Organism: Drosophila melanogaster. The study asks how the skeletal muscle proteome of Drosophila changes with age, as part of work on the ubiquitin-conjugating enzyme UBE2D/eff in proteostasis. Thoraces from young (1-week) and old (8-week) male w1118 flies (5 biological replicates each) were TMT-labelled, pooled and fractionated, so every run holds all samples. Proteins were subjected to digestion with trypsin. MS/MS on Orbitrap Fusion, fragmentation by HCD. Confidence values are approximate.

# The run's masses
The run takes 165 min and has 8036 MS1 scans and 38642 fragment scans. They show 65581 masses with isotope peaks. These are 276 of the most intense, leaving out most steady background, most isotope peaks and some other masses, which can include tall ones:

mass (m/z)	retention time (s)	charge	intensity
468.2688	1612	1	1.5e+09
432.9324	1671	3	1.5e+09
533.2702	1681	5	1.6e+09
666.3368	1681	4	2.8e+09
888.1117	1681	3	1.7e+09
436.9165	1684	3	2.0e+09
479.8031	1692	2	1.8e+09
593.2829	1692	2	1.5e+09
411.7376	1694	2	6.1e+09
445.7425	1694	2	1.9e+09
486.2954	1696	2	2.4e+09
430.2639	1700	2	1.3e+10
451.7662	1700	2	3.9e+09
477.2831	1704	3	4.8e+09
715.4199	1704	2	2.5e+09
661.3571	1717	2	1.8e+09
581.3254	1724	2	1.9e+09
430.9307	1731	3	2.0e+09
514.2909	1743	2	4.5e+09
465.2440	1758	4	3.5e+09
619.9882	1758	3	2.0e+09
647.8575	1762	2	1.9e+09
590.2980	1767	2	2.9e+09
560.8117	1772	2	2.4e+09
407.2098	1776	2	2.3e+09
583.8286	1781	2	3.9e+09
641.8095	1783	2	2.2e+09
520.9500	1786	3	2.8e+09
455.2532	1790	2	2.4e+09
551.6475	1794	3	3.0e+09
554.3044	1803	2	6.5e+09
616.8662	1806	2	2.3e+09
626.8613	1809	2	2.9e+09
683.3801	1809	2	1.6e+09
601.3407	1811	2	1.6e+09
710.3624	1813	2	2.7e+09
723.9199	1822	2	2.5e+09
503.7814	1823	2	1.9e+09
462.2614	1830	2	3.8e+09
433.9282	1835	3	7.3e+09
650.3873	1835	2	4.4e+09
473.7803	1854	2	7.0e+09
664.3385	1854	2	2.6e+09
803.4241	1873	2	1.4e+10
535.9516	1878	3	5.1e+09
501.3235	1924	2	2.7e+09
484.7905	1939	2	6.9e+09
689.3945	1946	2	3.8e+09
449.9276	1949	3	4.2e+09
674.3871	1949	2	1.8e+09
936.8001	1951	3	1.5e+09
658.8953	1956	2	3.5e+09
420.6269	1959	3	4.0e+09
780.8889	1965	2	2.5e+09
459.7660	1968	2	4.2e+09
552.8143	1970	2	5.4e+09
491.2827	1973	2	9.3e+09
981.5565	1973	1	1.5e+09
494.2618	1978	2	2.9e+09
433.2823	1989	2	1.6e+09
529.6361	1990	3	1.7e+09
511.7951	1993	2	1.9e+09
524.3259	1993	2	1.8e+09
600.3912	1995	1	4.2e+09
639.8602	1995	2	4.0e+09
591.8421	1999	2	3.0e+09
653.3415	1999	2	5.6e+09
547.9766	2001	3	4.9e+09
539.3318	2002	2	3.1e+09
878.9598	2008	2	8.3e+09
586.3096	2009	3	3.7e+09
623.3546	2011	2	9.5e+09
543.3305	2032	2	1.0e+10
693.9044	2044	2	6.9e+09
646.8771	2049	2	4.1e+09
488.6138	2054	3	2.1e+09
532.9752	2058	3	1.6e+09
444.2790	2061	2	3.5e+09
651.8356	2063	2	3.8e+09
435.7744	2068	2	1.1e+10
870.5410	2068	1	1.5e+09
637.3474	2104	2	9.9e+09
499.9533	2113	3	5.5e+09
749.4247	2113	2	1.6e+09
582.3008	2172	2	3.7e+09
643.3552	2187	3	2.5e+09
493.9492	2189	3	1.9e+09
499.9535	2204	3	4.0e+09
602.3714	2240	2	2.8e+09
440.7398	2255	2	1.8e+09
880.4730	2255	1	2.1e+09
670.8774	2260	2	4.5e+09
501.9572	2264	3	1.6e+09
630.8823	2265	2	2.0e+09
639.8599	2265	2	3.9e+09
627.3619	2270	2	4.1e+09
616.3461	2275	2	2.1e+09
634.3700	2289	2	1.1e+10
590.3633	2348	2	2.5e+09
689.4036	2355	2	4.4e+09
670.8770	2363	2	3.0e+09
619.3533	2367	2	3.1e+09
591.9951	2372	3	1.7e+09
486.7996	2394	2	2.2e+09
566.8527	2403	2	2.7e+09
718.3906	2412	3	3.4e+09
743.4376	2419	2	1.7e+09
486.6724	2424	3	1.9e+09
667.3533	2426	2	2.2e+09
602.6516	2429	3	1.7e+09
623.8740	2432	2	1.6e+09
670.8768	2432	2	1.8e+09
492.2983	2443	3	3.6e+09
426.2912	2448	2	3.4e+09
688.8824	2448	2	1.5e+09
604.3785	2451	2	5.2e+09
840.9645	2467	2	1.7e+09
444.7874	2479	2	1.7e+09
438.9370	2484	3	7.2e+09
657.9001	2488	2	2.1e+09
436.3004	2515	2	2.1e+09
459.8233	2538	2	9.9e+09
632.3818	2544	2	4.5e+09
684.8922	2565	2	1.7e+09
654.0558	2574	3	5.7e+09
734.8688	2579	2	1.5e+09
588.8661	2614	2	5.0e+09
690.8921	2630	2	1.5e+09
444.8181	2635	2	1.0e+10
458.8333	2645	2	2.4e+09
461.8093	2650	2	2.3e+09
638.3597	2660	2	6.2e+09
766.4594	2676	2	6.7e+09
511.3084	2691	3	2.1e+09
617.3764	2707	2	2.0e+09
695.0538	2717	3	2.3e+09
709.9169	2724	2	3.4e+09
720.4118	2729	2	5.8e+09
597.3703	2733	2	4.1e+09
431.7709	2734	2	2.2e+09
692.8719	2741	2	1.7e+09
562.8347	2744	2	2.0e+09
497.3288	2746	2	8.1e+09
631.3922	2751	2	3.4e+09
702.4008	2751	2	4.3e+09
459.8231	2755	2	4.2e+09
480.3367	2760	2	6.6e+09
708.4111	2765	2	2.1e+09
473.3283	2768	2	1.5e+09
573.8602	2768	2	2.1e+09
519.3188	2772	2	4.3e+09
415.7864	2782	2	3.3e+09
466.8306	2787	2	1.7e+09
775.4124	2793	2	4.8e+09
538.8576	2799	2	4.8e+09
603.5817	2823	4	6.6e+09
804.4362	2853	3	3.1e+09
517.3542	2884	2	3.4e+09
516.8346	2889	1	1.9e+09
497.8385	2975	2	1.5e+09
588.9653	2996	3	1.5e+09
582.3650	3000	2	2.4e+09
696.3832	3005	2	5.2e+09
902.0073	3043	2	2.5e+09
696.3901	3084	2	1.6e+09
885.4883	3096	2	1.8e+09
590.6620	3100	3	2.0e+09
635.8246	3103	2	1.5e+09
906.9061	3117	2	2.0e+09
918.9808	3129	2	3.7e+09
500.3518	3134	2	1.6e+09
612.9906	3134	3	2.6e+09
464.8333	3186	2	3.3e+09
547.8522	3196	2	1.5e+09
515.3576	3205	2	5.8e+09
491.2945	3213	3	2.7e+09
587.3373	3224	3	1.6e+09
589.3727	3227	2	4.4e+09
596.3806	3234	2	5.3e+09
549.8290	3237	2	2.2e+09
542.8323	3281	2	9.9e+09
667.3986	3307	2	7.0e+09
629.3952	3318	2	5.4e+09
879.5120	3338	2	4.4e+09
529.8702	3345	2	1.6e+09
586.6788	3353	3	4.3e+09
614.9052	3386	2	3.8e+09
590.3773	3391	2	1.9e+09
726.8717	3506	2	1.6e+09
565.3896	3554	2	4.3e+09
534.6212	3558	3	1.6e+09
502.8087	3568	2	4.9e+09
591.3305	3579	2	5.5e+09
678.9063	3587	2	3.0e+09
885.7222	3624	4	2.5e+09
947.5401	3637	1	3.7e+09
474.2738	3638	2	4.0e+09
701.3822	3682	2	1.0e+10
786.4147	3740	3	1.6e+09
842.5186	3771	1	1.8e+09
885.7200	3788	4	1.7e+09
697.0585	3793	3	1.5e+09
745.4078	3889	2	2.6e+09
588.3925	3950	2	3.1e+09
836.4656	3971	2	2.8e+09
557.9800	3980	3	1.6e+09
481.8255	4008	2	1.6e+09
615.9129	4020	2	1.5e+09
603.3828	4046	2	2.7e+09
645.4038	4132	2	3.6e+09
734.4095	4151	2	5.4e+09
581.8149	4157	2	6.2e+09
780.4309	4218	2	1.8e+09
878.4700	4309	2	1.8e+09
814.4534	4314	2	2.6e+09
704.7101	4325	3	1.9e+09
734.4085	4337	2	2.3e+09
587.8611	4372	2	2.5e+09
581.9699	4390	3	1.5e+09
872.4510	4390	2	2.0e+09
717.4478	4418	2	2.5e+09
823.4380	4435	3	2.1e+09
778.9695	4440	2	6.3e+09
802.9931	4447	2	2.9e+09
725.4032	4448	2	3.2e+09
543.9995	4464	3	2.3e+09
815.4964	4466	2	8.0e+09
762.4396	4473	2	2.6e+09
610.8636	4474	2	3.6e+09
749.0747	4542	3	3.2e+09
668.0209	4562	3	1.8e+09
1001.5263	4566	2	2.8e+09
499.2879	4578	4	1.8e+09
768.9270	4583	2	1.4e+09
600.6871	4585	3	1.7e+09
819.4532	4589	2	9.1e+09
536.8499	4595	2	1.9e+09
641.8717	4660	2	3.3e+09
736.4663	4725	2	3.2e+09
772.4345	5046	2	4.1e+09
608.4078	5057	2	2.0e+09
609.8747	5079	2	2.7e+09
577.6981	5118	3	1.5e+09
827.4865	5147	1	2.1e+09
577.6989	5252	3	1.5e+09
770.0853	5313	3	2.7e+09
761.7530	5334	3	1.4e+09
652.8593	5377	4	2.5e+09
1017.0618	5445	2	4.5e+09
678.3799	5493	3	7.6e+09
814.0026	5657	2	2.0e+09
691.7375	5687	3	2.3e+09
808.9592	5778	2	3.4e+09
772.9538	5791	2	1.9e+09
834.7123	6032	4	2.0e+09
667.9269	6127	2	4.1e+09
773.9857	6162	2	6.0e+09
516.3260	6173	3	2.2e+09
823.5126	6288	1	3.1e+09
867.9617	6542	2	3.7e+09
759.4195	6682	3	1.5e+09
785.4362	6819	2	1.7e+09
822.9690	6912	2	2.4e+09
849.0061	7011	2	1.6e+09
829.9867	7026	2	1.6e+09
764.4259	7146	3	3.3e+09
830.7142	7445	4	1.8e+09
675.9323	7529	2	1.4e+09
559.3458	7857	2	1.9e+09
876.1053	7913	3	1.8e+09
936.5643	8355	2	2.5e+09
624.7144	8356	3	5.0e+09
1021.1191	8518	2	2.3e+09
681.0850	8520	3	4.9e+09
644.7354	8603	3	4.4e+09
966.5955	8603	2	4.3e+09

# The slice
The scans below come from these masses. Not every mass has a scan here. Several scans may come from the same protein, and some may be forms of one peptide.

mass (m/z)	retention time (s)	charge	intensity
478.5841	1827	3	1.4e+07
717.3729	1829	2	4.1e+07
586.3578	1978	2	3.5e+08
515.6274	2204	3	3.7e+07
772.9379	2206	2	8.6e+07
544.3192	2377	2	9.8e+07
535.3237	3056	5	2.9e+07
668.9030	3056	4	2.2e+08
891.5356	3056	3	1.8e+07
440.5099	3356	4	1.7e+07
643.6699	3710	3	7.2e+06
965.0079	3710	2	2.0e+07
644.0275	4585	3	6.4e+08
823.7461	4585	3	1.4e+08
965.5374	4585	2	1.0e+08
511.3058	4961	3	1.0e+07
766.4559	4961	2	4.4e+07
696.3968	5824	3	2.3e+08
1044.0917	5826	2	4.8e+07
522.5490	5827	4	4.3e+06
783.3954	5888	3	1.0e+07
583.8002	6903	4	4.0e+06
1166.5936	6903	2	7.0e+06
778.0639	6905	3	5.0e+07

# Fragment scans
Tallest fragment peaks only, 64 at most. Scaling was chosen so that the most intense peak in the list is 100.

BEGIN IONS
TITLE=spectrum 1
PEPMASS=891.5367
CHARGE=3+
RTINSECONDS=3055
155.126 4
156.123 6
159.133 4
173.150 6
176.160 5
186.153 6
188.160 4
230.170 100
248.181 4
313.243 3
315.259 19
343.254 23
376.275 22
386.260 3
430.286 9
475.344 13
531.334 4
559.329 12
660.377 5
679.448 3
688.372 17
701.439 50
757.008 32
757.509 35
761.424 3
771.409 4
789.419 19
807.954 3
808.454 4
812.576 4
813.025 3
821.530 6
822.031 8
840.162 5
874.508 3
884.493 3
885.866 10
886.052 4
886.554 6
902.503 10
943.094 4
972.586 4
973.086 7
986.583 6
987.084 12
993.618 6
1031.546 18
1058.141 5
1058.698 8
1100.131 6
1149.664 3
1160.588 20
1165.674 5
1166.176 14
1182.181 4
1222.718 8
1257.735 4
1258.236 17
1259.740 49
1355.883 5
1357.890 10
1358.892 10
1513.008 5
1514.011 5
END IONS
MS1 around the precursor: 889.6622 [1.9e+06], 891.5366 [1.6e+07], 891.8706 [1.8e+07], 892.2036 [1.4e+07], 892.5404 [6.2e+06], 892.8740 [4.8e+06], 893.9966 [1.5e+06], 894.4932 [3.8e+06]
Fragment matches:
376.275  y1
475.344  y2
701.439  y4
1058.698  y5
1513.008  y7
757.008  y7++
821.530  y8++
886.052  y9++
1165.674  y14++
343.254  b1
430.286  b2
559.329  b3
688.372  b4
789.419  b5
902.503  b6
1031.546  b7
1160.588  b8
807.954  b10++
986.583  b11++
771.409  b5-H2O
884.493  b6-H2O
315.259  a1
531.334  a3
660.377  a4
761.424  a5
874.508  a6
885.866  precursor-NH3+++
812.576  internal-PK[TMT6plex]K[TMT6plex]
230.170  cleaved tag
757.509  y7++ isotope
808.454  b10++ isotope
822.031  y8++ isotope
886.554  y9++ isotope
987.084  b11++ isotope
1166.176  y14++ isotope
1514.011  y7 isotope
Matches:
- [TMT6plex]-ISEETIEEPK[TMT6plex]K[TMT6plex]PEVK[TMT6plex]	99%

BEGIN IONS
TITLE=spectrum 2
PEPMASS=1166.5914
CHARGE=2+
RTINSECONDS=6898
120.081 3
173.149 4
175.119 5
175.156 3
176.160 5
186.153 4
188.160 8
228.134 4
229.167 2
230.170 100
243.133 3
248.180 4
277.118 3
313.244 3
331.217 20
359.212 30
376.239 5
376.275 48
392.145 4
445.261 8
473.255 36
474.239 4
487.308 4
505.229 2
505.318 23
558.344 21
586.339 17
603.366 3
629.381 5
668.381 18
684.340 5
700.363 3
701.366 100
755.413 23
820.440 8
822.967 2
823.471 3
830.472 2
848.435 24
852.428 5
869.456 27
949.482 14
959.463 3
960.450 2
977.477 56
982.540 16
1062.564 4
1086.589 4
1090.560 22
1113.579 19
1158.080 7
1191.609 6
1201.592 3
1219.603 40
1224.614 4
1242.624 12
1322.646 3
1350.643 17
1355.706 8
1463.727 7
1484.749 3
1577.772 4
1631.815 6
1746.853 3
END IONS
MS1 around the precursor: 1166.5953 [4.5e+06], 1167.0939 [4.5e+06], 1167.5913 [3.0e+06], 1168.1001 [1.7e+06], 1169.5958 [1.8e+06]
Fragment matches:
376.275  y1
505.318  y2
668.381  y3
755.413  y4
869.456  y5
982.540  y6
1113.579  y7
1242.624  y8
1355.706  y9
1484.749  y10
1631.815  y11
1746.853  y12
359.212  b1
473.255  b2
586.339  b3
701.366  b4
848.435  b5
977.477  b6
1090.560  b7
1219.603  b8
1350.643  b9
1463.727  b10
1577.772  b11
487.308  y2-H2O
852.428  y5-NH3
1224.614  y8-H2O
684.340  b4-NH3
959.463  b6-H2O
960.450  b6-NH3
1201.592  b8-H2O
331.217  a1
445.261  a2
558.344  a3
820.440  a5
949.482  a6
1062.564  a7
1191.609  a8
1322.646  a9
1158.080  precursor-NH3++
228.134  internal-NL
243.133  internal-EL
277.118  internal-FE
392.145  internal-DFE
505.229  internal-LDFE
120.081  Imm-F
230.170  cleaved tag
Matches:
- [TMT6plex]-ENLDFELEMLNSYEK[TMT6plex]	99%

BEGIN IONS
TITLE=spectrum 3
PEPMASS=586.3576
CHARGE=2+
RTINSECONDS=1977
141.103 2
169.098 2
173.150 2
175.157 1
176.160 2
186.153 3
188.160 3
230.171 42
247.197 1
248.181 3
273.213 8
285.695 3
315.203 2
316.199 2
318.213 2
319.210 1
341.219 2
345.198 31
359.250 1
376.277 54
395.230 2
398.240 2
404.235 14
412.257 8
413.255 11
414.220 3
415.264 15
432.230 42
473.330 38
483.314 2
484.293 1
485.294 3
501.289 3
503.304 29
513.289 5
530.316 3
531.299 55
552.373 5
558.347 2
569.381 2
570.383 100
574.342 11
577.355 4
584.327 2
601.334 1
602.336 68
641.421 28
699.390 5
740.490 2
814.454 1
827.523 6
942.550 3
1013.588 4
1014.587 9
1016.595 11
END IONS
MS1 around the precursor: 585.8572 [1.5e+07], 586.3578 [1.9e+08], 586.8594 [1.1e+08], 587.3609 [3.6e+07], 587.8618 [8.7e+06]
Fragment matches:
376.277  y1
473.330  y2
570.383  y3
641.421  y4
740.490  y5
827.523  y6
345.198  b1
432.230  b2
531.299  b3
602.336  b4
699.390  b5
359.250  y1-NH3
552.373  y3-H2O
414.220  b2-H2O
513.289  b3-H2O
584.327  b4-H2O
404.235  a2
503.304  a3
574.342  a4
577.355  precursor-H2O++
141.103  internal-AP-CO
169.098  internal-AP
230.171  cleaved tag
Matches:
- [TMT6plex]-DSVAPPK[TMT6plex]	99%

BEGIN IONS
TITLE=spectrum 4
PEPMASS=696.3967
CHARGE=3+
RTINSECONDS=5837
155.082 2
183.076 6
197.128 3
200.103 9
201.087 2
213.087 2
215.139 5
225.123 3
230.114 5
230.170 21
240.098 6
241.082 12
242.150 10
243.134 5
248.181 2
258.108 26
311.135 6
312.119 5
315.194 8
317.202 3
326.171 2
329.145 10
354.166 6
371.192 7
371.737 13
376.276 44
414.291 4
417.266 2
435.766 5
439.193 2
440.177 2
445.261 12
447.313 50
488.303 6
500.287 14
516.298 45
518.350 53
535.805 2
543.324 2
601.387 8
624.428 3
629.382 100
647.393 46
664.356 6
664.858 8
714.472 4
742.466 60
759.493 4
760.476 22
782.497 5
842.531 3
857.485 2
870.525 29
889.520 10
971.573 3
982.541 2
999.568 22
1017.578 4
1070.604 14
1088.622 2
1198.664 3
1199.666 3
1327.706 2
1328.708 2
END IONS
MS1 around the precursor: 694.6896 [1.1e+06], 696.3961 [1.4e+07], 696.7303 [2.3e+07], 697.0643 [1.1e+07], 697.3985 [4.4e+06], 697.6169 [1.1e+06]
Fragment matches:
376.276  y1
447.313  y2
518.350  y3
647.393  y4
760.476  y5
889.520  y6
1017.578  y7
1088.622  y8
317.202  b1
445.261  b2
516.298  b3
629.382  b4
742.466  b5
870.525  b6
999.568  b7
1070.604  b8
1198.664  b9
1327.706  b10
315.194  y4-H2O++
371.737  y5-H2O++
500.287  y7-H2O++
535.805  y8-H2O++
664.356  y10-H2O++
982.541  b7-NH3
417.266  a2
488.303  a3
601.387  a4
714.472  a5
842.531  a6
971.573  a7
183.076  internal-EA-H2O
200.103  internal-QA
201.087  internal-EA
215.139  internal-EL-CO
225.123  internal-EL-H2O
230.114  internal-QE-CO
240.098  internal-QE-H2O
242.150  internal-LQ
243.134  internal-EL
258.108  internal-QE
311.135  internal-QEA-H2O
329.145  internal-QEA
371.192  internal-LQE
230.170  cleaved tag
664.858  y10-H2O++ isotope
1199.666  b9 isotope
1328.708  b10 isotope
Matches:
- [TMT6plex]-SQALLQEAQELEAAK[TMT6plex]	99%

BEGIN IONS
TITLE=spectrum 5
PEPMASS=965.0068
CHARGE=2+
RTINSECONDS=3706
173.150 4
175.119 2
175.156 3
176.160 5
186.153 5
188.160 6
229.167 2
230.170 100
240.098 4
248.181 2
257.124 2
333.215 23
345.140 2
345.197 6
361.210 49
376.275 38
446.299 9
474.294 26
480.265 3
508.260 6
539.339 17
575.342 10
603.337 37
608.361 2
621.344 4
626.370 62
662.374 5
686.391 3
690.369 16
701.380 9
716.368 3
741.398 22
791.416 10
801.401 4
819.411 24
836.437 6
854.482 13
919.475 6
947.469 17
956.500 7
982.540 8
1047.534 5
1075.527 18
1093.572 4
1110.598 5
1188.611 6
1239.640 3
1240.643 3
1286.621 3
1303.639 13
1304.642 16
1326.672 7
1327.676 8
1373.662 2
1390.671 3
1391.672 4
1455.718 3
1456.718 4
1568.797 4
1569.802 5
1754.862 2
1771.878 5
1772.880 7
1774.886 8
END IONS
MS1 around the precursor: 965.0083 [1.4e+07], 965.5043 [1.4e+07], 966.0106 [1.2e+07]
Fragment matches:
376.275  y1
539.339  y2
626.370  y3
741.398  y4
854.482  y5
982.540  y6
1110.598  y7
1239.640  y8
1326.672  y9
1455.718  y10
1568.797  y11
361.210  b1
474.294  b2
603.337  b3
690.369  b4
819.411  b5
947.469  b6
1075.527  b7
1188.611  b8
1303.639  b9
1390.671  b10
608.361  y3-H2O
1093.572  y7-NH3
801.401  b5-H2O
1286.621  b9-NH3
333.215  a1
446.299  a2
575.342  a3
662.374  a4
791.416  a5
919.475  a6
1047.534  a7
956.500  precursor-NH3++
257.124  internal-QQ
345.140  internal-SEQ
230.170  cleaved tag
1240.643  y8 isotope
1304.642  b9 isotope
1327.676  y9 isotope
1391.672  b10 isotope
1456.718  y10 isotope
1569.802  y11 isotope
Matches:
- [TMT6plex]-MLESEQQLDSYK[TMT6plex]	99%

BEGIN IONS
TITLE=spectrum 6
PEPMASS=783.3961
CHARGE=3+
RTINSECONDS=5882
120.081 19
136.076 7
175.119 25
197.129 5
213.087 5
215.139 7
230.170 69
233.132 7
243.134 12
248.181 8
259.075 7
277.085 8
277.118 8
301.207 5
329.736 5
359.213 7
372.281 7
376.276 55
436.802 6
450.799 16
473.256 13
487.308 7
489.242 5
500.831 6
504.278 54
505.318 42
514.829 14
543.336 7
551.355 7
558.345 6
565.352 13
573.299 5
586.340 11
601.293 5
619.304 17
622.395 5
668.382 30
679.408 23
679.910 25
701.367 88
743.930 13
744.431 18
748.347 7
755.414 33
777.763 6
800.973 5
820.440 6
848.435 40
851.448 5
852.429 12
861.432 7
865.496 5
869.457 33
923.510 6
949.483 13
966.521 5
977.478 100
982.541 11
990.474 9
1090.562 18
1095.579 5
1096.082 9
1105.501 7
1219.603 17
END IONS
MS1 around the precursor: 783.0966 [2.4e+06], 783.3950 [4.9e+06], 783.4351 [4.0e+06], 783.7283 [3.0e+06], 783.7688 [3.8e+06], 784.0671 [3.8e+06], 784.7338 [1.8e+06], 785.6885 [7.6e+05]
Relative to scan 2, the neutral mass is about 16.00 Da heavier. Recurring here: that scan's b7, b8, y1, y2, y3, y4, y5 and y6.
Fragment matches:
376.276  y1
505.318  y2
668.382  y3
755.414  y4
869.457  y5
982.541  y6
359.213  b1
473.256  b2
586.340  b3
701.367  b4
848.435  b5
977.478  b6
1090.562  b7
1219.603  b8
487.308  y2-H2O
851.448  y5-H2O
852.429  y5-NH3
558.345  a3
820.440  a5
949.483  a6
215.139  internal-EL-CO
243.134  internal-EL
259.075  internal-EM[Oxidation]-H2O
277.085  internal-EM[Oxidation]
277.118  internal-FE
120.081  Imm-F
136.076  Imm-Y
230.170  cleaved tag
Matches:
- [TMT6plex]-ENLDFELEM[Oxidation]LNSYEK[TMT6plex]	99%
Probably mixed in: [TMT6plex]-AK[TMT6plex]LEQTLDELEDSLER (3+), giving y1 175.119, y4 504.278, y5 619.304, y6 748.347, y7 861.432, y8 990.474, y9 1105.501

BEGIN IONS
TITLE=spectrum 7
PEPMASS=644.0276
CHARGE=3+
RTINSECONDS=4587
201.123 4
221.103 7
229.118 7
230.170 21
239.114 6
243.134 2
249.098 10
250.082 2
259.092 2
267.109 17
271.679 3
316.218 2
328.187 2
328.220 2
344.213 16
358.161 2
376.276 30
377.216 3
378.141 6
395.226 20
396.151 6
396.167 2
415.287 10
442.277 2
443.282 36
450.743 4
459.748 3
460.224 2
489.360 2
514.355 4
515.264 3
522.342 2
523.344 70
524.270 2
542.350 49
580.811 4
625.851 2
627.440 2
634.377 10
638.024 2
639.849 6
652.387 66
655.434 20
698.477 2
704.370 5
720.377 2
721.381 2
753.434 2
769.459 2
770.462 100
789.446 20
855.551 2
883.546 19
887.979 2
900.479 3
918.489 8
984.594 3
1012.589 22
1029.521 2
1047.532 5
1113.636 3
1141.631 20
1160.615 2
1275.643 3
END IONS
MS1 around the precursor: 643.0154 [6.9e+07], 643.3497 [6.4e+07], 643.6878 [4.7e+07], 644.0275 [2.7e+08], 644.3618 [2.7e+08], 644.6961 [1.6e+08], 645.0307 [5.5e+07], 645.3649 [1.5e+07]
Fragment matches:
376.276  y1
523.344  y2
652.387  y3
789.446  y4
395.226  y4++
918.489  y5
459.748  y5++
1047.532  y6
524.270  y6++
1160.615  y7
580.811  y7++
1275.643  y8
344.213  b1
443.282  b2
542.350  b3
655.434  b4
770.462  b5
883.546  b6
1012.589  b7
1141.631  b8
639.849  b9++
704.370  b10++
634.377  y3-H2O
900.479  y5-H2O
450.743  y5-H2O++
1029.521  y6-H2O
515.264  y6-H2O++
753.434  b5-NH3
316.218  a1
415.287  a2
514.355  a3
627.440  a4
855.551  a6
984.594  a7
1113.636  a8
638.024  precursor-H2O+++
201.123  internal-ID-CO
229.118  internal-ID
239.114  internal-EH-CO
243.134  internal-IE
249.098  internal-EH-H2O
259.092  internal-EE
267.109  internal-EH
328.187  internal-VID
358.161  internal-DIE
378.141  internal-EEH-H2O
396.151  internal-EEH
230.170  cleaved tag
Matches:
- [TMT6plex]-NVVIDIEEHEFK[TMT6plex]	99%

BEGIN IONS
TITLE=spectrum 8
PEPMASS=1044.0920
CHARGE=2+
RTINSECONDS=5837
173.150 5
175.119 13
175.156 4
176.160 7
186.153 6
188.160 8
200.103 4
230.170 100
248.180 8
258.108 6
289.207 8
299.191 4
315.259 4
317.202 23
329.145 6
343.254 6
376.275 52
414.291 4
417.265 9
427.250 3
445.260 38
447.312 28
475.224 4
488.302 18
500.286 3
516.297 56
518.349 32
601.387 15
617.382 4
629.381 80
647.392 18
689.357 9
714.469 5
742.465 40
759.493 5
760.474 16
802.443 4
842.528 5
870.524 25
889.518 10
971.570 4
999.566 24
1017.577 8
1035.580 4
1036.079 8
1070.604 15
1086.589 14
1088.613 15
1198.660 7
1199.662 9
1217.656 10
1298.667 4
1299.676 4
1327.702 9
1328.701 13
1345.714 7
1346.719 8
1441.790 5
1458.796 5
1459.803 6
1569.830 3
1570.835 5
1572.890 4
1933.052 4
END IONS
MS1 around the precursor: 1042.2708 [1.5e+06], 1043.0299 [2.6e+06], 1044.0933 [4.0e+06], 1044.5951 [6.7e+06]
Same neutral mass as scan 4, in a different charge state and at about the same time. The peaks in common include scan 4's y1, y2, y3, y4, y5, y6, y7 and y8.
Fragment matches:
376.275  y1
447.312  y2
518.349  y3
647.392  y4
760.474  y5
889.518  y6
1017.577  y7
1088.613  y8
1217.656  y9
1345.714  y10
1458.796  y11
317.202  b1
445.260  b2
516.297  b3
629.381  b4
742.465  b5
870.524  b6
999.566  b7
1070.604  b8
1198.660  b9
1327.702  b10
1569.830  b12
500.286  y7-H2O++
427.250  b2-H2O
289.207  a1
417.265  a2
488.302  a3
601.387  a4
714.469  a5
842.528  a6
971.570  a7
1035.580  precursor-NH3++
200.103  internal-QA
258.108  internal-QE
329.145  internal-QEA
230.170  cleaved tag
1036.079  precursor-NH3++ isotope
1199.662  b9 isotope
1328.701  b10 isotope
1346.719  y10 isotope
1459.803  y11 isotope
1570.835  b12 isotope
Matches:
- [TMT6plex]-SQALLQEAQELEAAK[TMT6plex]	99%

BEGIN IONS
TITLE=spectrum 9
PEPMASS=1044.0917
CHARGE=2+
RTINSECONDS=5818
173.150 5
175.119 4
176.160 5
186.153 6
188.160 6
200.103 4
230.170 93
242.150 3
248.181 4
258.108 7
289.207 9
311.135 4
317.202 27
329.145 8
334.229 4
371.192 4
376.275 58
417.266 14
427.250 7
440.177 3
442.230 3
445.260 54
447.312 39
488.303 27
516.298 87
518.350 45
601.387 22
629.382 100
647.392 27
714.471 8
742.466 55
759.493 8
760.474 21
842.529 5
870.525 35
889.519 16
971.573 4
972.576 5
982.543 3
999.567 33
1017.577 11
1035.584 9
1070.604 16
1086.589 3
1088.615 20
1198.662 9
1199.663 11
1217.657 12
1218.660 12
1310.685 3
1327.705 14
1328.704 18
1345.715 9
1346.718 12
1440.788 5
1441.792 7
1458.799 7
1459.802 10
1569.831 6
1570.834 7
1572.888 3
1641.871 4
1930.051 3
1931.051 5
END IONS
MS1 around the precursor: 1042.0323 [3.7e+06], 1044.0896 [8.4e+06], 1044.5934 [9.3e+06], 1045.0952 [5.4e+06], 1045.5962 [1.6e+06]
The same neutral mass as scan 4, at another charge and at about the same time. The peaks in common include scan 4's y1, y2, y3, y4, y5, y6, y7 and y8.
Fragment matches:
376.275  y1
447.312  y2
518.350  y3
647.392  y4
760.474  y5
889.519  y6
1017.577  y7
1088.615  y8
1217.657  y9
1345.715  y10
1458.799  y11
317.202  b1
445.260  b2
516.298  b3
629.382  b4
742.466  b5
870.525  b6
999.567  b7
1070.604  b8
1198.662  b9
1327.705  b10
1440.788  b11
1569.831  b12
427.250  b2-H2O
982.543  b7-NH3
1310.685  b10-NH3
289.207  a1
417.266  a2
488.303  a3
601.387  a4
714.471  a5
842.529  a6
971.573  a7
1035.584  precursor-NH3++
200.103  internal-QA
242.150  internal-LQ
258.108  internal-QE
311.135  internal-QEA-H2O
329.145  internal-QEA
371.192  internal-LQE
442.230  internal-LQEA
230.170  cleaved tag
972.576  a7 isotope
1199.663  b9 isotope
1218.660  y9 isotope
1328.704  b10 isotope
1346.718  y10 isotope
1441.792  b11 isotope
1459.802  y11 isotope
1570.834  b12 isotope
Matches:
- [TMT6plex]-SQALLQEAQELEAAK[TMT6plex]	99%

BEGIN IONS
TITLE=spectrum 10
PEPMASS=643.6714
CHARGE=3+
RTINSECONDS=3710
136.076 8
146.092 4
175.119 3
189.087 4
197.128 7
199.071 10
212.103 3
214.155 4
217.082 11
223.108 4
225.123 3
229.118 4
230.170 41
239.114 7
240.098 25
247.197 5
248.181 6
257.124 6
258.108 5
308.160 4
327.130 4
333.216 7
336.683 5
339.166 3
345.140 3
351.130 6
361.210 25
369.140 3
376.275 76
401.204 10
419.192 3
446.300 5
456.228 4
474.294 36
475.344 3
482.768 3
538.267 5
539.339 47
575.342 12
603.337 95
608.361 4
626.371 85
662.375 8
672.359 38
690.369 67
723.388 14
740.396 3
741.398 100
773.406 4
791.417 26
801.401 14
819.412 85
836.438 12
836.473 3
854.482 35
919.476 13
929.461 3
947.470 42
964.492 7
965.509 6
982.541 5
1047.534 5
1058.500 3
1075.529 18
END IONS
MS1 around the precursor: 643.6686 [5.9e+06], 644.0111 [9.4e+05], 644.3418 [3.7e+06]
Same neutral mass as scan 5, in a different charge state and at about the same time. Shared peaks include that scan's b6, b7, y1, y2, y3, y4, y5 and y6.
Fragment matches:
376.275  y1
539.339  y2
626.371  y3
741.398  y4
854.482  y5
982.541  y6
361.210  b1
474.294  b2
603.337  b3
690.369  b4
819.412  b5
947.470  b6
1075.529  b7
608.361  y3-H2O
723.388  y4-H2O
836.473  y5-H2O
965.509  y6-NH3
482.768  y6-H2O++
672.359  b4-H2O
801.401  b5-H2O
929.461  b6-H2O
1058.500  b7-NH3
333.216  a1
446.300  a2
575.342  a3
662.375  a4
791.417  a5
919.476  a6
1047.534  a7
189.087  internal-ES-CO
199.071  internal-ES-H2O
217.082  internal-ES
229.118  internal-LD
240.098  internal-EQ-H2O
257.124  internal-QQ
258.108  internal-EQ
327.130  internal-SEQ-H2O
345.140  internal-SEQ
136.076  Imm-Y
230.170  cleaved tag
Matches:
- [TMT6plex]-MLESEQQLDSYK[TMT6plex]	99%

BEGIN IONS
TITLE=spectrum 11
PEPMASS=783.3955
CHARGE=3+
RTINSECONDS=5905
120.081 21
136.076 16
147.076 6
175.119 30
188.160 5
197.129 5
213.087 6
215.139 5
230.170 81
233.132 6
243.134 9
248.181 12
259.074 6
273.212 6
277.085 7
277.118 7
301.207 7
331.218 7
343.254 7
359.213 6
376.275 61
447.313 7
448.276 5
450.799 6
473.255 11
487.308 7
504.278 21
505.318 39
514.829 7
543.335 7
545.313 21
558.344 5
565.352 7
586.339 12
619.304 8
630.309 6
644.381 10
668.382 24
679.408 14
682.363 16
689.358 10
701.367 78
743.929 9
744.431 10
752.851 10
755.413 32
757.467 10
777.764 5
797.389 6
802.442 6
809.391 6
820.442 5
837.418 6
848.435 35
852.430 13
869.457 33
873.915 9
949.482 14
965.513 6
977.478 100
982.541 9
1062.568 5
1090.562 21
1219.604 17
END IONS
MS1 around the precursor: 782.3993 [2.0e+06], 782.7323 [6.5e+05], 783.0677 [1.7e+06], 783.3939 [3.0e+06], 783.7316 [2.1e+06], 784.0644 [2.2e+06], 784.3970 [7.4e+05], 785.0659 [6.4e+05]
The same precursor as scan 6 and at about the same time. Shared peaks include scan 6's b7, b8, y1, y2, y3, y4, y5 and y6.
Fragment matches:
376.275  y1
505.318  y2
668.382  y3
755.413  y4
869.457  y5
982.541  y6
359.213  b1
473.255  b2
586.339  b3
701.367  b4
848.435  b5
977.478  b6
1090.562  b7
1219.604  b8
487.308  y2-H2O
852.430  y5-NH3
965.513  y6-NH3
331.218  a1
558.344  a3
820.442  a5
949.482  a6
1062.568  a7
215.139  internal-EL-CO
243.134  internal-EL
259.074  internal-EM[Oxidation]-H2O
277.085  internal-EM[Oxidation]
277.118  internal-FE
120.081  Imm-F
136.076  Imm-Y
230.170  cleaved tag
Matches:
- [TMT6plex]-ENLDFELEM[Oxidation]LNSYEK[TMT6plex]	99%

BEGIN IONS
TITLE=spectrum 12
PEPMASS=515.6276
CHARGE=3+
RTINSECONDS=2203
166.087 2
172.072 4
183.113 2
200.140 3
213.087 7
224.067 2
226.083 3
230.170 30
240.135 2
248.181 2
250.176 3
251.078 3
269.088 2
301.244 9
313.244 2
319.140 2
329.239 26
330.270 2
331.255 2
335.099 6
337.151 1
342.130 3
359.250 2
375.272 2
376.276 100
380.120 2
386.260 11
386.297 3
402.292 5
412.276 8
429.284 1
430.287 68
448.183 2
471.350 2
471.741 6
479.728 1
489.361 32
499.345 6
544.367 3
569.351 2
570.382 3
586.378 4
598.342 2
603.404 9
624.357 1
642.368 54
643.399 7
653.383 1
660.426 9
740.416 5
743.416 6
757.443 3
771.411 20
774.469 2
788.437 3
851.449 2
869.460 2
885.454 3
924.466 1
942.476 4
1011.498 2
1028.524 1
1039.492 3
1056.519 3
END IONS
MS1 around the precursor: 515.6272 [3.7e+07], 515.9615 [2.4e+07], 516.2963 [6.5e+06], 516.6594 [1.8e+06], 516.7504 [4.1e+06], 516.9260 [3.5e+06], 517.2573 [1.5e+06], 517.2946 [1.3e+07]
Fragment matches:
376.276  y1
489.361  y2
603.404  y3
660.426  y4
774.469  y5
329.239  b1
430.287  b2
642.368  b4
771.411  b5
885.454  b6
942.476  b7
1056.519  b8
359.250  y1-NH3
471.350  y2-H2O
586.378  y3-NH3
643.399  y4-NH3
757.443  y5-NH3
412.276  b2-H2O
624.357  b4-H2O
924.466  b7-H2O
1039.492  b8-NH3
301.244  a1
402.292  a2
499.345  a3
743.416  a5
1028.524  a8
172.072  internal-NG
213.087  internal-PD
342.130  internal-PDE
230.170  cleaved tag
Matches:
- [TMT6plex]-VTPDENGNIK[TMT6plex]	99%

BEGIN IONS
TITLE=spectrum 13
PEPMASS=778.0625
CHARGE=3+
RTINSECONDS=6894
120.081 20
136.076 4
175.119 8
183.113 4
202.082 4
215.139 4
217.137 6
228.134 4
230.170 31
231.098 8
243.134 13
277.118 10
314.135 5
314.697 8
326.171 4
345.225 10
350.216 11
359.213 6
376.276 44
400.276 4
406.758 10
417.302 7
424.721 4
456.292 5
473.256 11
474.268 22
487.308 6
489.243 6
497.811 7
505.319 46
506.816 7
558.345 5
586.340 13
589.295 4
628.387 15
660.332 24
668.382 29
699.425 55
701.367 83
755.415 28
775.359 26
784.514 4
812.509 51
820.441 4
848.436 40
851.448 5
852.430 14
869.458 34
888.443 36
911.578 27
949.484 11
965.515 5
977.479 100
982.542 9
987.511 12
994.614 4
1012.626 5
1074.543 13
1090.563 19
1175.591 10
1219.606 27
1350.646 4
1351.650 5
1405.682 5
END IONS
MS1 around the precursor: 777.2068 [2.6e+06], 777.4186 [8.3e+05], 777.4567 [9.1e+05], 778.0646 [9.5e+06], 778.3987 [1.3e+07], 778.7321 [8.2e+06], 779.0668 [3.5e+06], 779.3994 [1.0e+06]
The same neutral mass as scan 2, at another charge and at about the same time. Recurring here: that scan's b8, b9, y1, y2, y3, y4, y5 and y6.
Fragment matches:
376.276  y1
505.319  y2
668.382  y3
755.415  y4
869.458  y5
982.542  y6
359.213  b1
473.256  b2
586.340  b3
701.367  b4
848.436  b5
977.479  b6
1090.563  b7
1219.606  b8
1350.646  b9
487.308  y2-H2O
851.448  y5-H2O
852.430  y5-NH3
965.515  y6-NH3
558.345  a3
820.441  a5
949.484  a6
202.082  internal-NS
215.139  internal-EL-CO
228.134  internal-NL
243.134  internal-EL
277.118  internal-FE
120.081  Imm-F
136.076  Imm-Y
230.170  cleaved tag
1351.650  b9 isotope
Matches:
- [TMT6plex]-ENLDFELEMLNSYEK[TMT6plex]	99%

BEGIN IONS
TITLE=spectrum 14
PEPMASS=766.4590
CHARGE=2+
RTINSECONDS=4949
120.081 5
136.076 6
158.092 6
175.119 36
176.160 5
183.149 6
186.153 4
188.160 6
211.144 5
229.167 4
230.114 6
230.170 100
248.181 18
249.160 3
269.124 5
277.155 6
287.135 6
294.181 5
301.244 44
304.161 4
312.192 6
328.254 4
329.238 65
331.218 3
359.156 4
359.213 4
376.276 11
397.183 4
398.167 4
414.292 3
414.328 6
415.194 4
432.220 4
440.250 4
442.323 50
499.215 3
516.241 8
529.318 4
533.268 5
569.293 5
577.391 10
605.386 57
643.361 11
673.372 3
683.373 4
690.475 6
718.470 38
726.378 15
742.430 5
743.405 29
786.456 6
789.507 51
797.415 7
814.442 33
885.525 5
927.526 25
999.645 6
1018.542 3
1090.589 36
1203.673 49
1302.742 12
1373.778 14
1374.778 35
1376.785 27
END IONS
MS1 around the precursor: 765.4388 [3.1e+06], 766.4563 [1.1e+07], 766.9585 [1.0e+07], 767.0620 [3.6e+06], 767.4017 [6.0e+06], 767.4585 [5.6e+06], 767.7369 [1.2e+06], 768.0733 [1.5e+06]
Fragment matches:
175.119  y1
304.161  y2
432.220  y3
533.268  y4
743.405  y6
814.442  y7
927.526  y8
1090.589  y9
1203.673  y10
329.238  b1
442.323  b2
605.386  b3
718.470  b4
789.507  b5
999.645  b7
158.092  y1-NH3
287.135  y2-NH3
415.194  y3-NH3
516.241  y4-NH3
726.378  y6-NH3
797.415  y7-NH3
301.244  a1
414.328  a2
577.391  a3
690.475  a4
183.149  internal-PI-CO
211.144  internal-PI
230.114  internal-TQ
249.160  internal-LY-CO
277.155  internal-LY
294.181  internal-PIT-H2O
312.192  internal-PIT
359.156  internal-TQE
440.250  internal-PITQ
569.293  internal-PITQE
136.076  Imm-Y
230.170  cleaved tag
Matches:
- [TMT6plex]-VLYIAPITQER	99%

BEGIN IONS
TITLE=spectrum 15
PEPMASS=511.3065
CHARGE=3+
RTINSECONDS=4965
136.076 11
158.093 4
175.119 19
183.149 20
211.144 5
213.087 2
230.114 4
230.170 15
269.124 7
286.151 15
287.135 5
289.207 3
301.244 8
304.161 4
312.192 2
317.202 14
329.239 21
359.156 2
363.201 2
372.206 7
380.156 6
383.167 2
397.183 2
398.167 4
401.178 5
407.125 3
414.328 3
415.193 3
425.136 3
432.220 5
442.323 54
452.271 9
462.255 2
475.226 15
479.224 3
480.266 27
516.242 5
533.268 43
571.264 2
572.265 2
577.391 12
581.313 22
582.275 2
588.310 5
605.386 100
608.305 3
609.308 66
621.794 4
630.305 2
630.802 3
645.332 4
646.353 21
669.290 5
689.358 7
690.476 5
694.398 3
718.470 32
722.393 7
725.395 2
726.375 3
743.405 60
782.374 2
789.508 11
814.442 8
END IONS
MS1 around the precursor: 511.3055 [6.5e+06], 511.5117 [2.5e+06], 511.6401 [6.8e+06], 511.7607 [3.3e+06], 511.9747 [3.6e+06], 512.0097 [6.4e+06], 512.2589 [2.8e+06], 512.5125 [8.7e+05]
The same neutral mass as scan 14, at another charge and at about the same time. Recurring here: scan 14's b4, b5, y1, y2, y3, y4, y6 and y7.
Fragment matches:
175.119  y1
304.161  y2
432.220  y3
533.268  y4
646.353  y5
743.405  y6
372.206  y6++
814.442  y7
329.239  b1
442.323  b2
605.386  b3
718.470  b4
789.508  b5
158.093  y1-NH3
286.151  y2-H2O
287.135  y2-NH3
415.193  y3-NH3
516.242  y4-NH3
725.395  y6-H2O
726.375  y6-NH3
363.201  y6-H2O++
301.244  a1
414.328  a2
577.391  a3
690.476  a4
183.149  internal-PI-CO
211.144  internal-PI
230.114  internal-TQ
312.192  internal-PIT
359.156  internal-TQE
136.076  Imm-Y
230.170  cleaved tag
Matches:
- [TMT6plex]-VLYIAPITQER	99%

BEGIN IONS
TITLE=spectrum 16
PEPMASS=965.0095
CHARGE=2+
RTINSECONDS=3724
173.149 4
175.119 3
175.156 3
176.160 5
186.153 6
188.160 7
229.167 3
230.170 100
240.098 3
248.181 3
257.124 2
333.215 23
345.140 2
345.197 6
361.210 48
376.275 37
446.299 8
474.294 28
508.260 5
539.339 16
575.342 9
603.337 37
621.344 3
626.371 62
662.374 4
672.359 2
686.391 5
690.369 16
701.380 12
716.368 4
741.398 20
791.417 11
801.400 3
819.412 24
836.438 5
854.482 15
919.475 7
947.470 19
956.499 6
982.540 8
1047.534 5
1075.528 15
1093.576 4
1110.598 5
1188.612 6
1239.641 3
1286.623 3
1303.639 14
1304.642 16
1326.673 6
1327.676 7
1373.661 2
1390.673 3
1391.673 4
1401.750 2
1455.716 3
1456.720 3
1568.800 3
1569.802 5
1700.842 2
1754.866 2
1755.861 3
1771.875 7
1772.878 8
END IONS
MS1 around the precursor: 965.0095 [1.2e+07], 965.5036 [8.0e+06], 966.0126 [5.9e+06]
Same precursor as scan 5 and at about the same time. Shared peaks include that scan's y4, y5, y6, y7, y8, y9, y10 and y11.
Fragment matches:
376.275  y1
539.339  y2
626.371  y3
741.398  y4
854.482  y5
982.540  y6
1110.598  y7
1239.641  y8
1326.673  y9
1455.716  y10
1568.800  y11
361.210  b1
474.294  b2
603.337  b3
690.369  b4
819.412  b5
947.470  b6
1075.528  b7
1188.612  b8
1303.639  b9
1390.673  b10
1093.576  y7-NH3
672.359  b4-H2O
801.400  b5-H2O
1286.623  b9-NH3
333.215  a1
446.299  a2
575.342  a3
662.374  a4
791.417  a5
919.475  a6
1047.534  a7
956.499  precursor-NH3++
257.124  internal-QQ
345.140  internal-SEQ
230.170  cleaved tag
1304.642  b9 isotope
1327.676  y9 isotope
1391.673  b10 isotope
1456.720  y10 isotope
Matches:
- [TMT6plex]-MLESEQQLDSYK[TMT6plex]	99%

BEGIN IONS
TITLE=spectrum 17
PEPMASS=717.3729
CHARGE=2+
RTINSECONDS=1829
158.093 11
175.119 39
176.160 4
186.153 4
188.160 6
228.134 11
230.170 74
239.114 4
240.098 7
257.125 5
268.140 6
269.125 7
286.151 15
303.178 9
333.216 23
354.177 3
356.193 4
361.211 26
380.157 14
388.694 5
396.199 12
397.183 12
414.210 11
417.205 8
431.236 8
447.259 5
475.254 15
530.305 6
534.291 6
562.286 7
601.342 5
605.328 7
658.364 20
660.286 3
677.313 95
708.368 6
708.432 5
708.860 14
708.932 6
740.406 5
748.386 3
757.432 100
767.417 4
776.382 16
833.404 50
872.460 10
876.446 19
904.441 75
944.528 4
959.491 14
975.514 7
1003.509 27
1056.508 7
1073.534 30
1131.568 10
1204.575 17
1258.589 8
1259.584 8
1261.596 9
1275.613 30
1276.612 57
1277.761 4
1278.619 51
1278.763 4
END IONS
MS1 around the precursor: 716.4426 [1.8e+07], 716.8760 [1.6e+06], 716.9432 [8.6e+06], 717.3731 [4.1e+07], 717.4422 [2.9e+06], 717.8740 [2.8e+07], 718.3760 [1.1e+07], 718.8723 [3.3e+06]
Fragment matches:
175.119  y1
303.178  y2
431.236  y3
530.305  y4
601.342  y5
658.364  y6
757.432  y7
872.460  y8
959.491  y9
1073.534  y10
361.211  b1
475.254  b2
562.286  b3
677.313  b4
776.382  b5
833.404  b6
904.441  b7
1003.509  b8
1131.568  b9
158.093  y1-NH3
286.151  y2-NH3
414.210  y3-NH3
740.406  y7-NH3
1056.508  y10-NH3
660.286  b4-NH3
333.216  a1
447.259  a2
534.291  a3
748.386  a5
876.446  a7
975.514  a8
708.368  precursor-H2O++
708.860  precursor-NH3++
228.134  internal-VQ
257.125  internal-QQ
356.193  internal-VQQ
230.170  cleaved tag
Matches:
- [TMT6plex]-MNSDVGAVQQR	99%

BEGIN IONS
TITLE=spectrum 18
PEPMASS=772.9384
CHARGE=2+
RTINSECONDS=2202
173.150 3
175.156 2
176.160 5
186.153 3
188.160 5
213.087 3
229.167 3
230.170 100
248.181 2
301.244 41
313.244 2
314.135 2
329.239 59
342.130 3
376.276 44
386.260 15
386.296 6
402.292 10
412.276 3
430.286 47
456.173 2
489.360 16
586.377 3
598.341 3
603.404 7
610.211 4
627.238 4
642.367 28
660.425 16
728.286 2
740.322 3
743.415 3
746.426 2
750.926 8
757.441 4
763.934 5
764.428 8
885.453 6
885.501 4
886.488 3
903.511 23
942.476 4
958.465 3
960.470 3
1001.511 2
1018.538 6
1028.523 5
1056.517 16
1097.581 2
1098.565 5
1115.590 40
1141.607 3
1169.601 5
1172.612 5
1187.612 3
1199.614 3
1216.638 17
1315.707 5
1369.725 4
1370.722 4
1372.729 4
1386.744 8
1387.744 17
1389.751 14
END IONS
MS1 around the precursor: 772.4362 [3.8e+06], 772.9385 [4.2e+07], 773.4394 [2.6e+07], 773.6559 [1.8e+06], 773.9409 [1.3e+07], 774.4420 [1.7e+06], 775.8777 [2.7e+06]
The same neutral mass as scan 12, at another charge and at about the same time. Recurring here: that scan's b4, b6, b7, b8, y1, y2, y3 and y4.
Fragment matches:
376.276  y1
489.360  y2
603.404  y3
660.425  y4
903.511  y6
1018.538  y7
1115.590  y8
1216.638  y9
329.239  b1
430.286  b2
642.367  b4
885.453  b6
942.476  b7
1056.517  b8
1169.601  b9
586.377  y3-NH3
757.441  y5-NH3
885.501  y6-H2O
886.488  y6-NH3
1001.511  y7-NH3
1097.581  y8-H2O
1098.565  y8-NH3
1199.614  y9-NH3
412.276  b2-H2O
301.244  a1
402.292  a2
1028.523  a8
1141.607  a9
763.934  precursor-H2O++
764.428  precursor-NH3++
213.087  internal-PD
314.135  internal-TPD
342.130  internal-PDE
456.173  internal-PDEN
627.238  internal-PDENGN
230.170  cleaved tag
Matches:
- [TMT6plex]-VTPDENGNIK[TMT6plex]	99%

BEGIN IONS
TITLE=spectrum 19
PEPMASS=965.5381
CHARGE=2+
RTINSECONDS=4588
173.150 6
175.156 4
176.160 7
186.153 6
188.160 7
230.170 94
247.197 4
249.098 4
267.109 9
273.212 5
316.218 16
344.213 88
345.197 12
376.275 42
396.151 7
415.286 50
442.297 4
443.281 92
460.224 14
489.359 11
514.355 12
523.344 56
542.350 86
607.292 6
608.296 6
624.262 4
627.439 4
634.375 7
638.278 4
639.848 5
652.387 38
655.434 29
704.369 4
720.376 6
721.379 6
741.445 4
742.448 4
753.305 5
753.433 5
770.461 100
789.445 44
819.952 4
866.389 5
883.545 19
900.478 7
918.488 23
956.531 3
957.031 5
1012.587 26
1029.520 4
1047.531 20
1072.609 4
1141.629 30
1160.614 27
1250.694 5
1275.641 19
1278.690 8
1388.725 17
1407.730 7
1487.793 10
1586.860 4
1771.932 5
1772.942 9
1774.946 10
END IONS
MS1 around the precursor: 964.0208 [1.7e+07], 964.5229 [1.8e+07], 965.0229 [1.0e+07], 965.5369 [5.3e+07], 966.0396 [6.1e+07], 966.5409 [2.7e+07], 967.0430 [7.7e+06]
Same neutral mass as scan 7, at another charge and at about the same time. The peaks in common include scan 7's y1, y2, y3, y4, y5, y6, y7 and y8.
Fragment matches:
376.275  y1
523.344  y2
652.387  y3
789.445  y4
918.488  y5
1047.531  y6
1160.614  y7
1275.641  y8
1388.725  y9
1487.793  y10
1586.860  y11
344.213  b1
443.281  b2
542.350  b3
655.434  b4
770.461  b5
883.545  b6
1012.587  b7
1141.629  b8
1278.690  b9
639.848  b9++
1407.730  b10
704.369  b10++
634.375  y3-H2O
900.478  y5-H2O
1029.520  y6-H2O
753.433  b5-NH3
316.218  a1
415.286  a2
514.355  a3
627.439  a4
1250.694  a9
956.531  precursor-H2O++
957.031  precursor-NH3++
249.098  internal-EH-H2O
267.109  internal-EH
396.151  internal-EEH
230.170  cleaved tag
Matches:
- [TMT6plex]-NVVIDIEEHEFK[TMT6plex]	99%

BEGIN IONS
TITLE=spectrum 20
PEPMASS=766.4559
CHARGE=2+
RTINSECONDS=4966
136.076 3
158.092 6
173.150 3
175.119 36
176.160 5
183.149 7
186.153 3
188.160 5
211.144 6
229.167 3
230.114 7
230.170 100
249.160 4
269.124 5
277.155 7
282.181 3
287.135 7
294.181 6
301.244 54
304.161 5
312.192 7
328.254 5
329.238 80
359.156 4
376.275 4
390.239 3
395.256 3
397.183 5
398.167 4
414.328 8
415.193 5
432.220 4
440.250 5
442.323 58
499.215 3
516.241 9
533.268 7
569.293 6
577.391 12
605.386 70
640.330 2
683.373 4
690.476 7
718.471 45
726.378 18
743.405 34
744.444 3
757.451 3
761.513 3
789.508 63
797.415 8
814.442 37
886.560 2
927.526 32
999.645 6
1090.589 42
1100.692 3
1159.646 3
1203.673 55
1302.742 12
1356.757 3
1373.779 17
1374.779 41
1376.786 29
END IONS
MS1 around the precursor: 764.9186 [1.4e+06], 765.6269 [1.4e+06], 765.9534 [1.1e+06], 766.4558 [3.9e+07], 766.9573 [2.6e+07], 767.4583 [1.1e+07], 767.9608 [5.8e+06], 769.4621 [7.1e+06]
Same neutral mass as scan 15, in a different charge state and at about the same time. Recurring here: scan 15's b4, b5, y1, y2, y3, y4, y6 and y7.
Fragment matches:
175.119  y1
304.161  y2
432.220  y3
533.268  y4
743.405  y6
814.442  y7
927.526  y8
1090.589  y9
1203.673  y10
329.238  b1
442.323  b2
605.386  b3
718.471  b4
789.508  b5
886.560  b6
999.645  b7
1100.692  b8
158.092  y1-NH3
287.135  y2-NH3
415.193  y3-NH3
516.241  y4-NH3
726.378  y6-NH3
797.415  y7-NH3
301.244  a1
414.328  a2
577.391  a3
690.476  a4
761.513  a5
757.451  precursor-H2O++
183.149  internal-PI-CO
211.144  internal-PI
230.114  internal-TQ
249.160  internal-LY-CO
277.155  internal-LY
282.181  internal-IAP
294.181  internal-PIT-H2O
312.192  internal-PIT
359.156  internal-TQE
390.239  internal-LYI
440.250  internal-PITQ
569.293  internal-PITQE
136.076  Imm-Y
230.170  cleaved tag
Matches:
- [TMT6plex]-VLYIAPITQER	99%

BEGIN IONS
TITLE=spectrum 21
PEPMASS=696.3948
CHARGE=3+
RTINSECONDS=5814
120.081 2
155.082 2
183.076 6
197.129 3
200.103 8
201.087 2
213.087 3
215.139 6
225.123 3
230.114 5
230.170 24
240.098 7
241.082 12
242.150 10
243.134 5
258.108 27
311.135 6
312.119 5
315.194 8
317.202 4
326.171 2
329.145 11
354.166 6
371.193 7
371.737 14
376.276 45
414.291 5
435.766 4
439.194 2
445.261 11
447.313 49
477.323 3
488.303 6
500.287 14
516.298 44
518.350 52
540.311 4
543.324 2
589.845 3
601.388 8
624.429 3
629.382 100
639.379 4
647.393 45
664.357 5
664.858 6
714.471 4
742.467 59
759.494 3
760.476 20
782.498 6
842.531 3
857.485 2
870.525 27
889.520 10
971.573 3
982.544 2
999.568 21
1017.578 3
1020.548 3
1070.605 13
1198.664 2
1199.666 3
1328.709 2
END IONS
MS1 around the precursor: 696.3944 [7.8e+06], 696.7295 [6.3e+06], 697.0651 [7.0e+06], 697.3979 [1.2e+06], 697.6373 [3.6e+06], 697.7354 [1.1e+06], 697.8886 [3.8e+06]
The same precursor as scan 4 and at about the same time. The peaks in common include scan 4's b9, y1, y2, y3, y4, y5, y6 and y7.
Fragment matches:
376.276  y1
447.313  y2
518.350  y3
647.393  y4
760.476  y5
889.520  y6
1017.578  y7
317.202  b1
445.261  b2
516.298  b3
629.382  b4
742.467  b5
870.525  b6
999.568  b7
1070.605  b8
1198.664  b9
315.194  y4-H2O++
371.737  y5-H2O++
500.287  y7-H2O++
664.357  y10-H2O++
982.544  b7-NH3
488.303  a3
601.388  a4
714.471  a5
842.531  a6
971.573  a7
183.076  internal-EA-H2O
200.103  internal-QA
201.087  internal-EA
215.139  internal-EL-CO
225.123  internal-EL-H2O
230.114  internal-QE-CO
240.098  internal-QE-H2O
242.150  internal-LQ
243.134  internal-EL
258.108  internal-QE
311.135  internal-QEA-H2O
329.145  internal-QEA
371.193  internal-LQE
230.170  cleaved tag
664.858  y10-H2O++ isotope
1199.666  b9 isotope
Matches:
- [TMT6plex]-SQALLQEAQELEAAK[TMT6plex]	99%

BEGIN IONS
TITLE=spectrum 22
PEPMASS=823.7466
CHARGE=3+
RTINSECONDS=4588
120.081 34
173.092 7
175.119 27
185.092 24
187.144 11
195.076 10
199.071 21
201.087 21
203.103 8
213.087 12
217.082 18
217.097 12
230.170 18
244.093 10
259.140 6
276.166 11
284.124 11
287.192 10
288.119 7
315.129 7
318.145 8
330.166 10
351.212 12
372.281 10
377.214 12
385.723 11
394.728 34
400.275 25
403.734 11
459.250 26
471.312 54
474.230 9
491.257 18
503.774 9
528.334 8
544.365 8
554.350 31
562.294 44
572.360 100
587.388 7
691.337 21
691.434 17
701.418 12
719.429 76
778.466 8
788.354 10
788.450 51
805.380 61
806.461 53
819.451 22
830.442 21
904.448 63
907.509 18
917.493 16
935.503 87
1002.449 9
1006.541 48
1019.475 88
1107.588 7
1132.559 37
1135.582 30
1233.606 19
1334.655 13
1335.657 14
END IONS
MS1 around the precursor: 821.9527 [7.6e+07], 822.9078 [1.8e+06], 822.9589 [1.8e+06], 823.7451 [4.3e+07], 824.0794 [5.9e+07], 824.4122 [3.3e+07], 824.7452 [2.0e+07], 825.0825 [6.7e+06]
Fragment matches:
175.119  y1
276.166  y2
377.214  y3
491.257  y4
562.294  y5
691.337  y6
805.380  y7
904.448  y8
1019.475  y9
1132.559  y10
1233.606  y11
1334.655  y12
287.192  b1
400.275  b2
471.312  b3
572.360  b4
719.429  b5
806.461  b6
935.503  b7
1006.541  b8
1135.582  b9
259.140  y2-NH3
474.230  y4-NH3
788.354  y7-NH3
1002.449  y9-NH3
554.350  b4-H2O
701.418  b5-H2O
788.450  b6-H2O
917.493  b7-H2O
372.281  a2
544.365  a4
691.434  a5
778.466  a6
907.509  a7
1107.588  a9
173.092  internal-AT
185.092  internal-TT-H2O
199.071  internal-SE-H2O
201.087  internal-EA
203.103  internal-TT
217.082  internal-SE
244.093  internal-NE
288.119  internal-SEA
315.129  internal-NEA
330.166  internal-TLD
120.081  Imm-F
230.170  cleaved tag
1335.657  y12 isotope
Matches:
- [TMT6plex]-GLATFSEAETTLDVNEANTTR	99%

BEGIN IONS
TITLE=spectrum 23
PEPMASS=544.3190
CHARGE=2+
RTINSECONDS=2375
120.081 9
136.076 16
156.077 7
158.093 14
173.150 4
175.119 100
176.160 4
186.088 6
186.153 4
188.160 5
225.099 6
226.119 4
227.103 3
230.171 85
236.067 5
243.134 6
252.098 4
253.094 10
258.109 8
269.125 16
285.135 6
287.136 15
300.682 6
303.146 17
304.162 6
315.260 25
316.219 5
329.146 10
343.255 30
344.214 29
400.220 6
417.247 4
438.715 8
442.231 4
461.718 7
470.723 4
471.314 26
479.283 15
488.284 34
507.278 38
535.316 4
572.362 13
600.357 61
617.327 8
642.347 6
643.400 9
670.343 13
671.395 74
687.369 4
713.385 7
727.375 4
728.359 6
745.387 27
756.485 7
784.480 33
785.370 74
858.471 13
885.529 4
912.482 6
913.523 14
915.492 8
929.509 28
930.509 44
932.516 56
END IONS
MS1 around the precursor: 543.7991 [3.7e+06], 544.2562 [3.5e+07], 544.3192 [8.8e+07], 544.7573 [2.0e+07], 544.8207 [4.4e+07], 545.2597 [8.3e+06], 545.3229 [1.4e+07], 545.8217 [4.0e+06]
Fragment matches:
175.119  y1
304.162  y2
417.247  y3
488.284  y4
617.327  y5
745.387  y6
343.255  b1
471.314  b2
600.357  b3
671.395  b4
784.480  b5
913.523  b6
158.093  y1-NH3
287.136  y2-NH3
400.220  y3-NH3
727.375  y6-H2O
728.359  y6-NH3
315.260  a1
572.362  a3
643.400  a4
756.485  a5
885.529  a6
535.316  precursor-H2O++
243.134  internal-LE
258.109  internal-QE
329.146  internal-QEA
442.231  internal-QEAL
230.171  cleaved tag
Matches:
- [TMT6plex]-IQEALER	99%

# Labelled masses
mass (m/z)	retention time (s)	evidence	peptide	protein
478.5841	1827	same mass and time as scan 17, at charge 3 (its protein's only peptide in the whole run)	[TMT6plex]-MNSDVGAVQQR	Acbp7 (rests on one peptide)
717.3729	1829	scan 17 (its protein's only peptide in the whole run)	[TMT6plex]-MNSDVGAVQQR	Acbp7 (rests on one peptide)
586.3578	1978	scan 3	[TMT6plex]-DSVAPPK[TMT6plex]	Strn-Mlck
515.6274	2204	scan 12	[TMT6plex]-VTPDENGNIK[TMT6plex]	TppII
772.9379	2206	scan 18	[TMT6plex]-VTPDENGNIK[TMT6plex]	TppII
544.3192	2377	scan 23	[TMT6plex]-IQEALER	Strn-Mlck
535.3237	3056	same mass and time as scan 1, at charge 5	[TMT6plex]-ISEETIEEPK[TMT6plex]K[TMT6plex]PEVK[TMT6plex]	Strn-Mlck
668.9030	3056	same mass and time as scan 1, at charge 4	[TMT6plex]-ISEETIEEPK[TMT6plex]K[TMT6plex]PEVK[TMT6plex]	Strn-Mlck
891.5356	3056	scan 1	[TMT6plex]-ISEETIEEPK[TMT6plex]K[TMT6plex]PEVK[TMT6plex]	Strn-Mlck
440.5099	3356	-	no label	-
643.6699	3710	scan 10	[TMT6plex]-MLESEQQLDSYK[TMT6plex]	Strn-Mlck
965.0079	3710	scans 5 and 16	[TMT6plex]-MLESEQQLDSYK[TMT6plex]	Strn-Mlck
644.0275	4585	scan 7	[TMT6plex]-NVVIDIEEHEFK[TMT6plex]	Strn-Mlck
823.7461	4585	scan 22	[TMT6plex]-GLATFSEAETTLDVNEANTTR	Strn-Mlck
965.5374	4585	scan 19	[TMT6plex]-NVVIDIEEHEFK[TMT6plex]	Strn-Mlck
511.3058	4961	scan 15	[TMT6plex]-VLYIAPITQER	TppII
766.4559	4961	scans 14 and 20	[TMT6plex]-VLYIAPITQER	TppII
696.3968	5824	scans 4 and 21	[TMT6plex]-SQALLQEAQELEAAK[TMT6plex]	Strn-Mlck
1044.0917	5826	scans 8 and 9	[TMT6plex]-SQALLQEAQELEAAK[TMT6plex]	Strn-Mlck
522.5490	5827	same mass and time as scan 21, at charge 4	[TMT6plex]-SQALLQEAQELEAAK[TMT6plex]	Strn-Mlck
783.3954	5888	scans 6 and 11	[TMT6plex]-ENLDFELEM[Oxidation]LNSYEK[TMT6plex]	TppII
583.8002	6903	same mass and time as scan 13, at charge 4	[TMT6plex]-ENLDFELEMLNSYEK[TMT6plex]	TppII
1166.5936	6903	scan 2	[TMT6plex]-ENLDFELEMLNSYEK[TMT6plex]	TppII
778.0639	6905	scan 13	[TMT6plex]-ENLDFELEMLNSYEK[TMT6plex]	TppII

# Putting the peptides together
- Scans 1, 3, 4, 5, 7, 8, 9, 10, 16, 19, 21, 22 and 23: 7 peptides of Stretchin-Mlck, isoform U (Strn-Mlck, A0A0B4KG35). These scans cover residues 960-966, 1180-1194, 1237-1243, 1514-1525, 1606-1626, 2291-2302 and 2751-2765 of its 8255 residues.
- Scans 2, 6, 11, 12, 13, 14, 15, 18 and 20: 3 peptides of Tripeptidyl-peptidase 2 (TppII, Q9V6K1). These scans cover residues 170-179, 269-283 and 1062-1072 of its 1441 residues.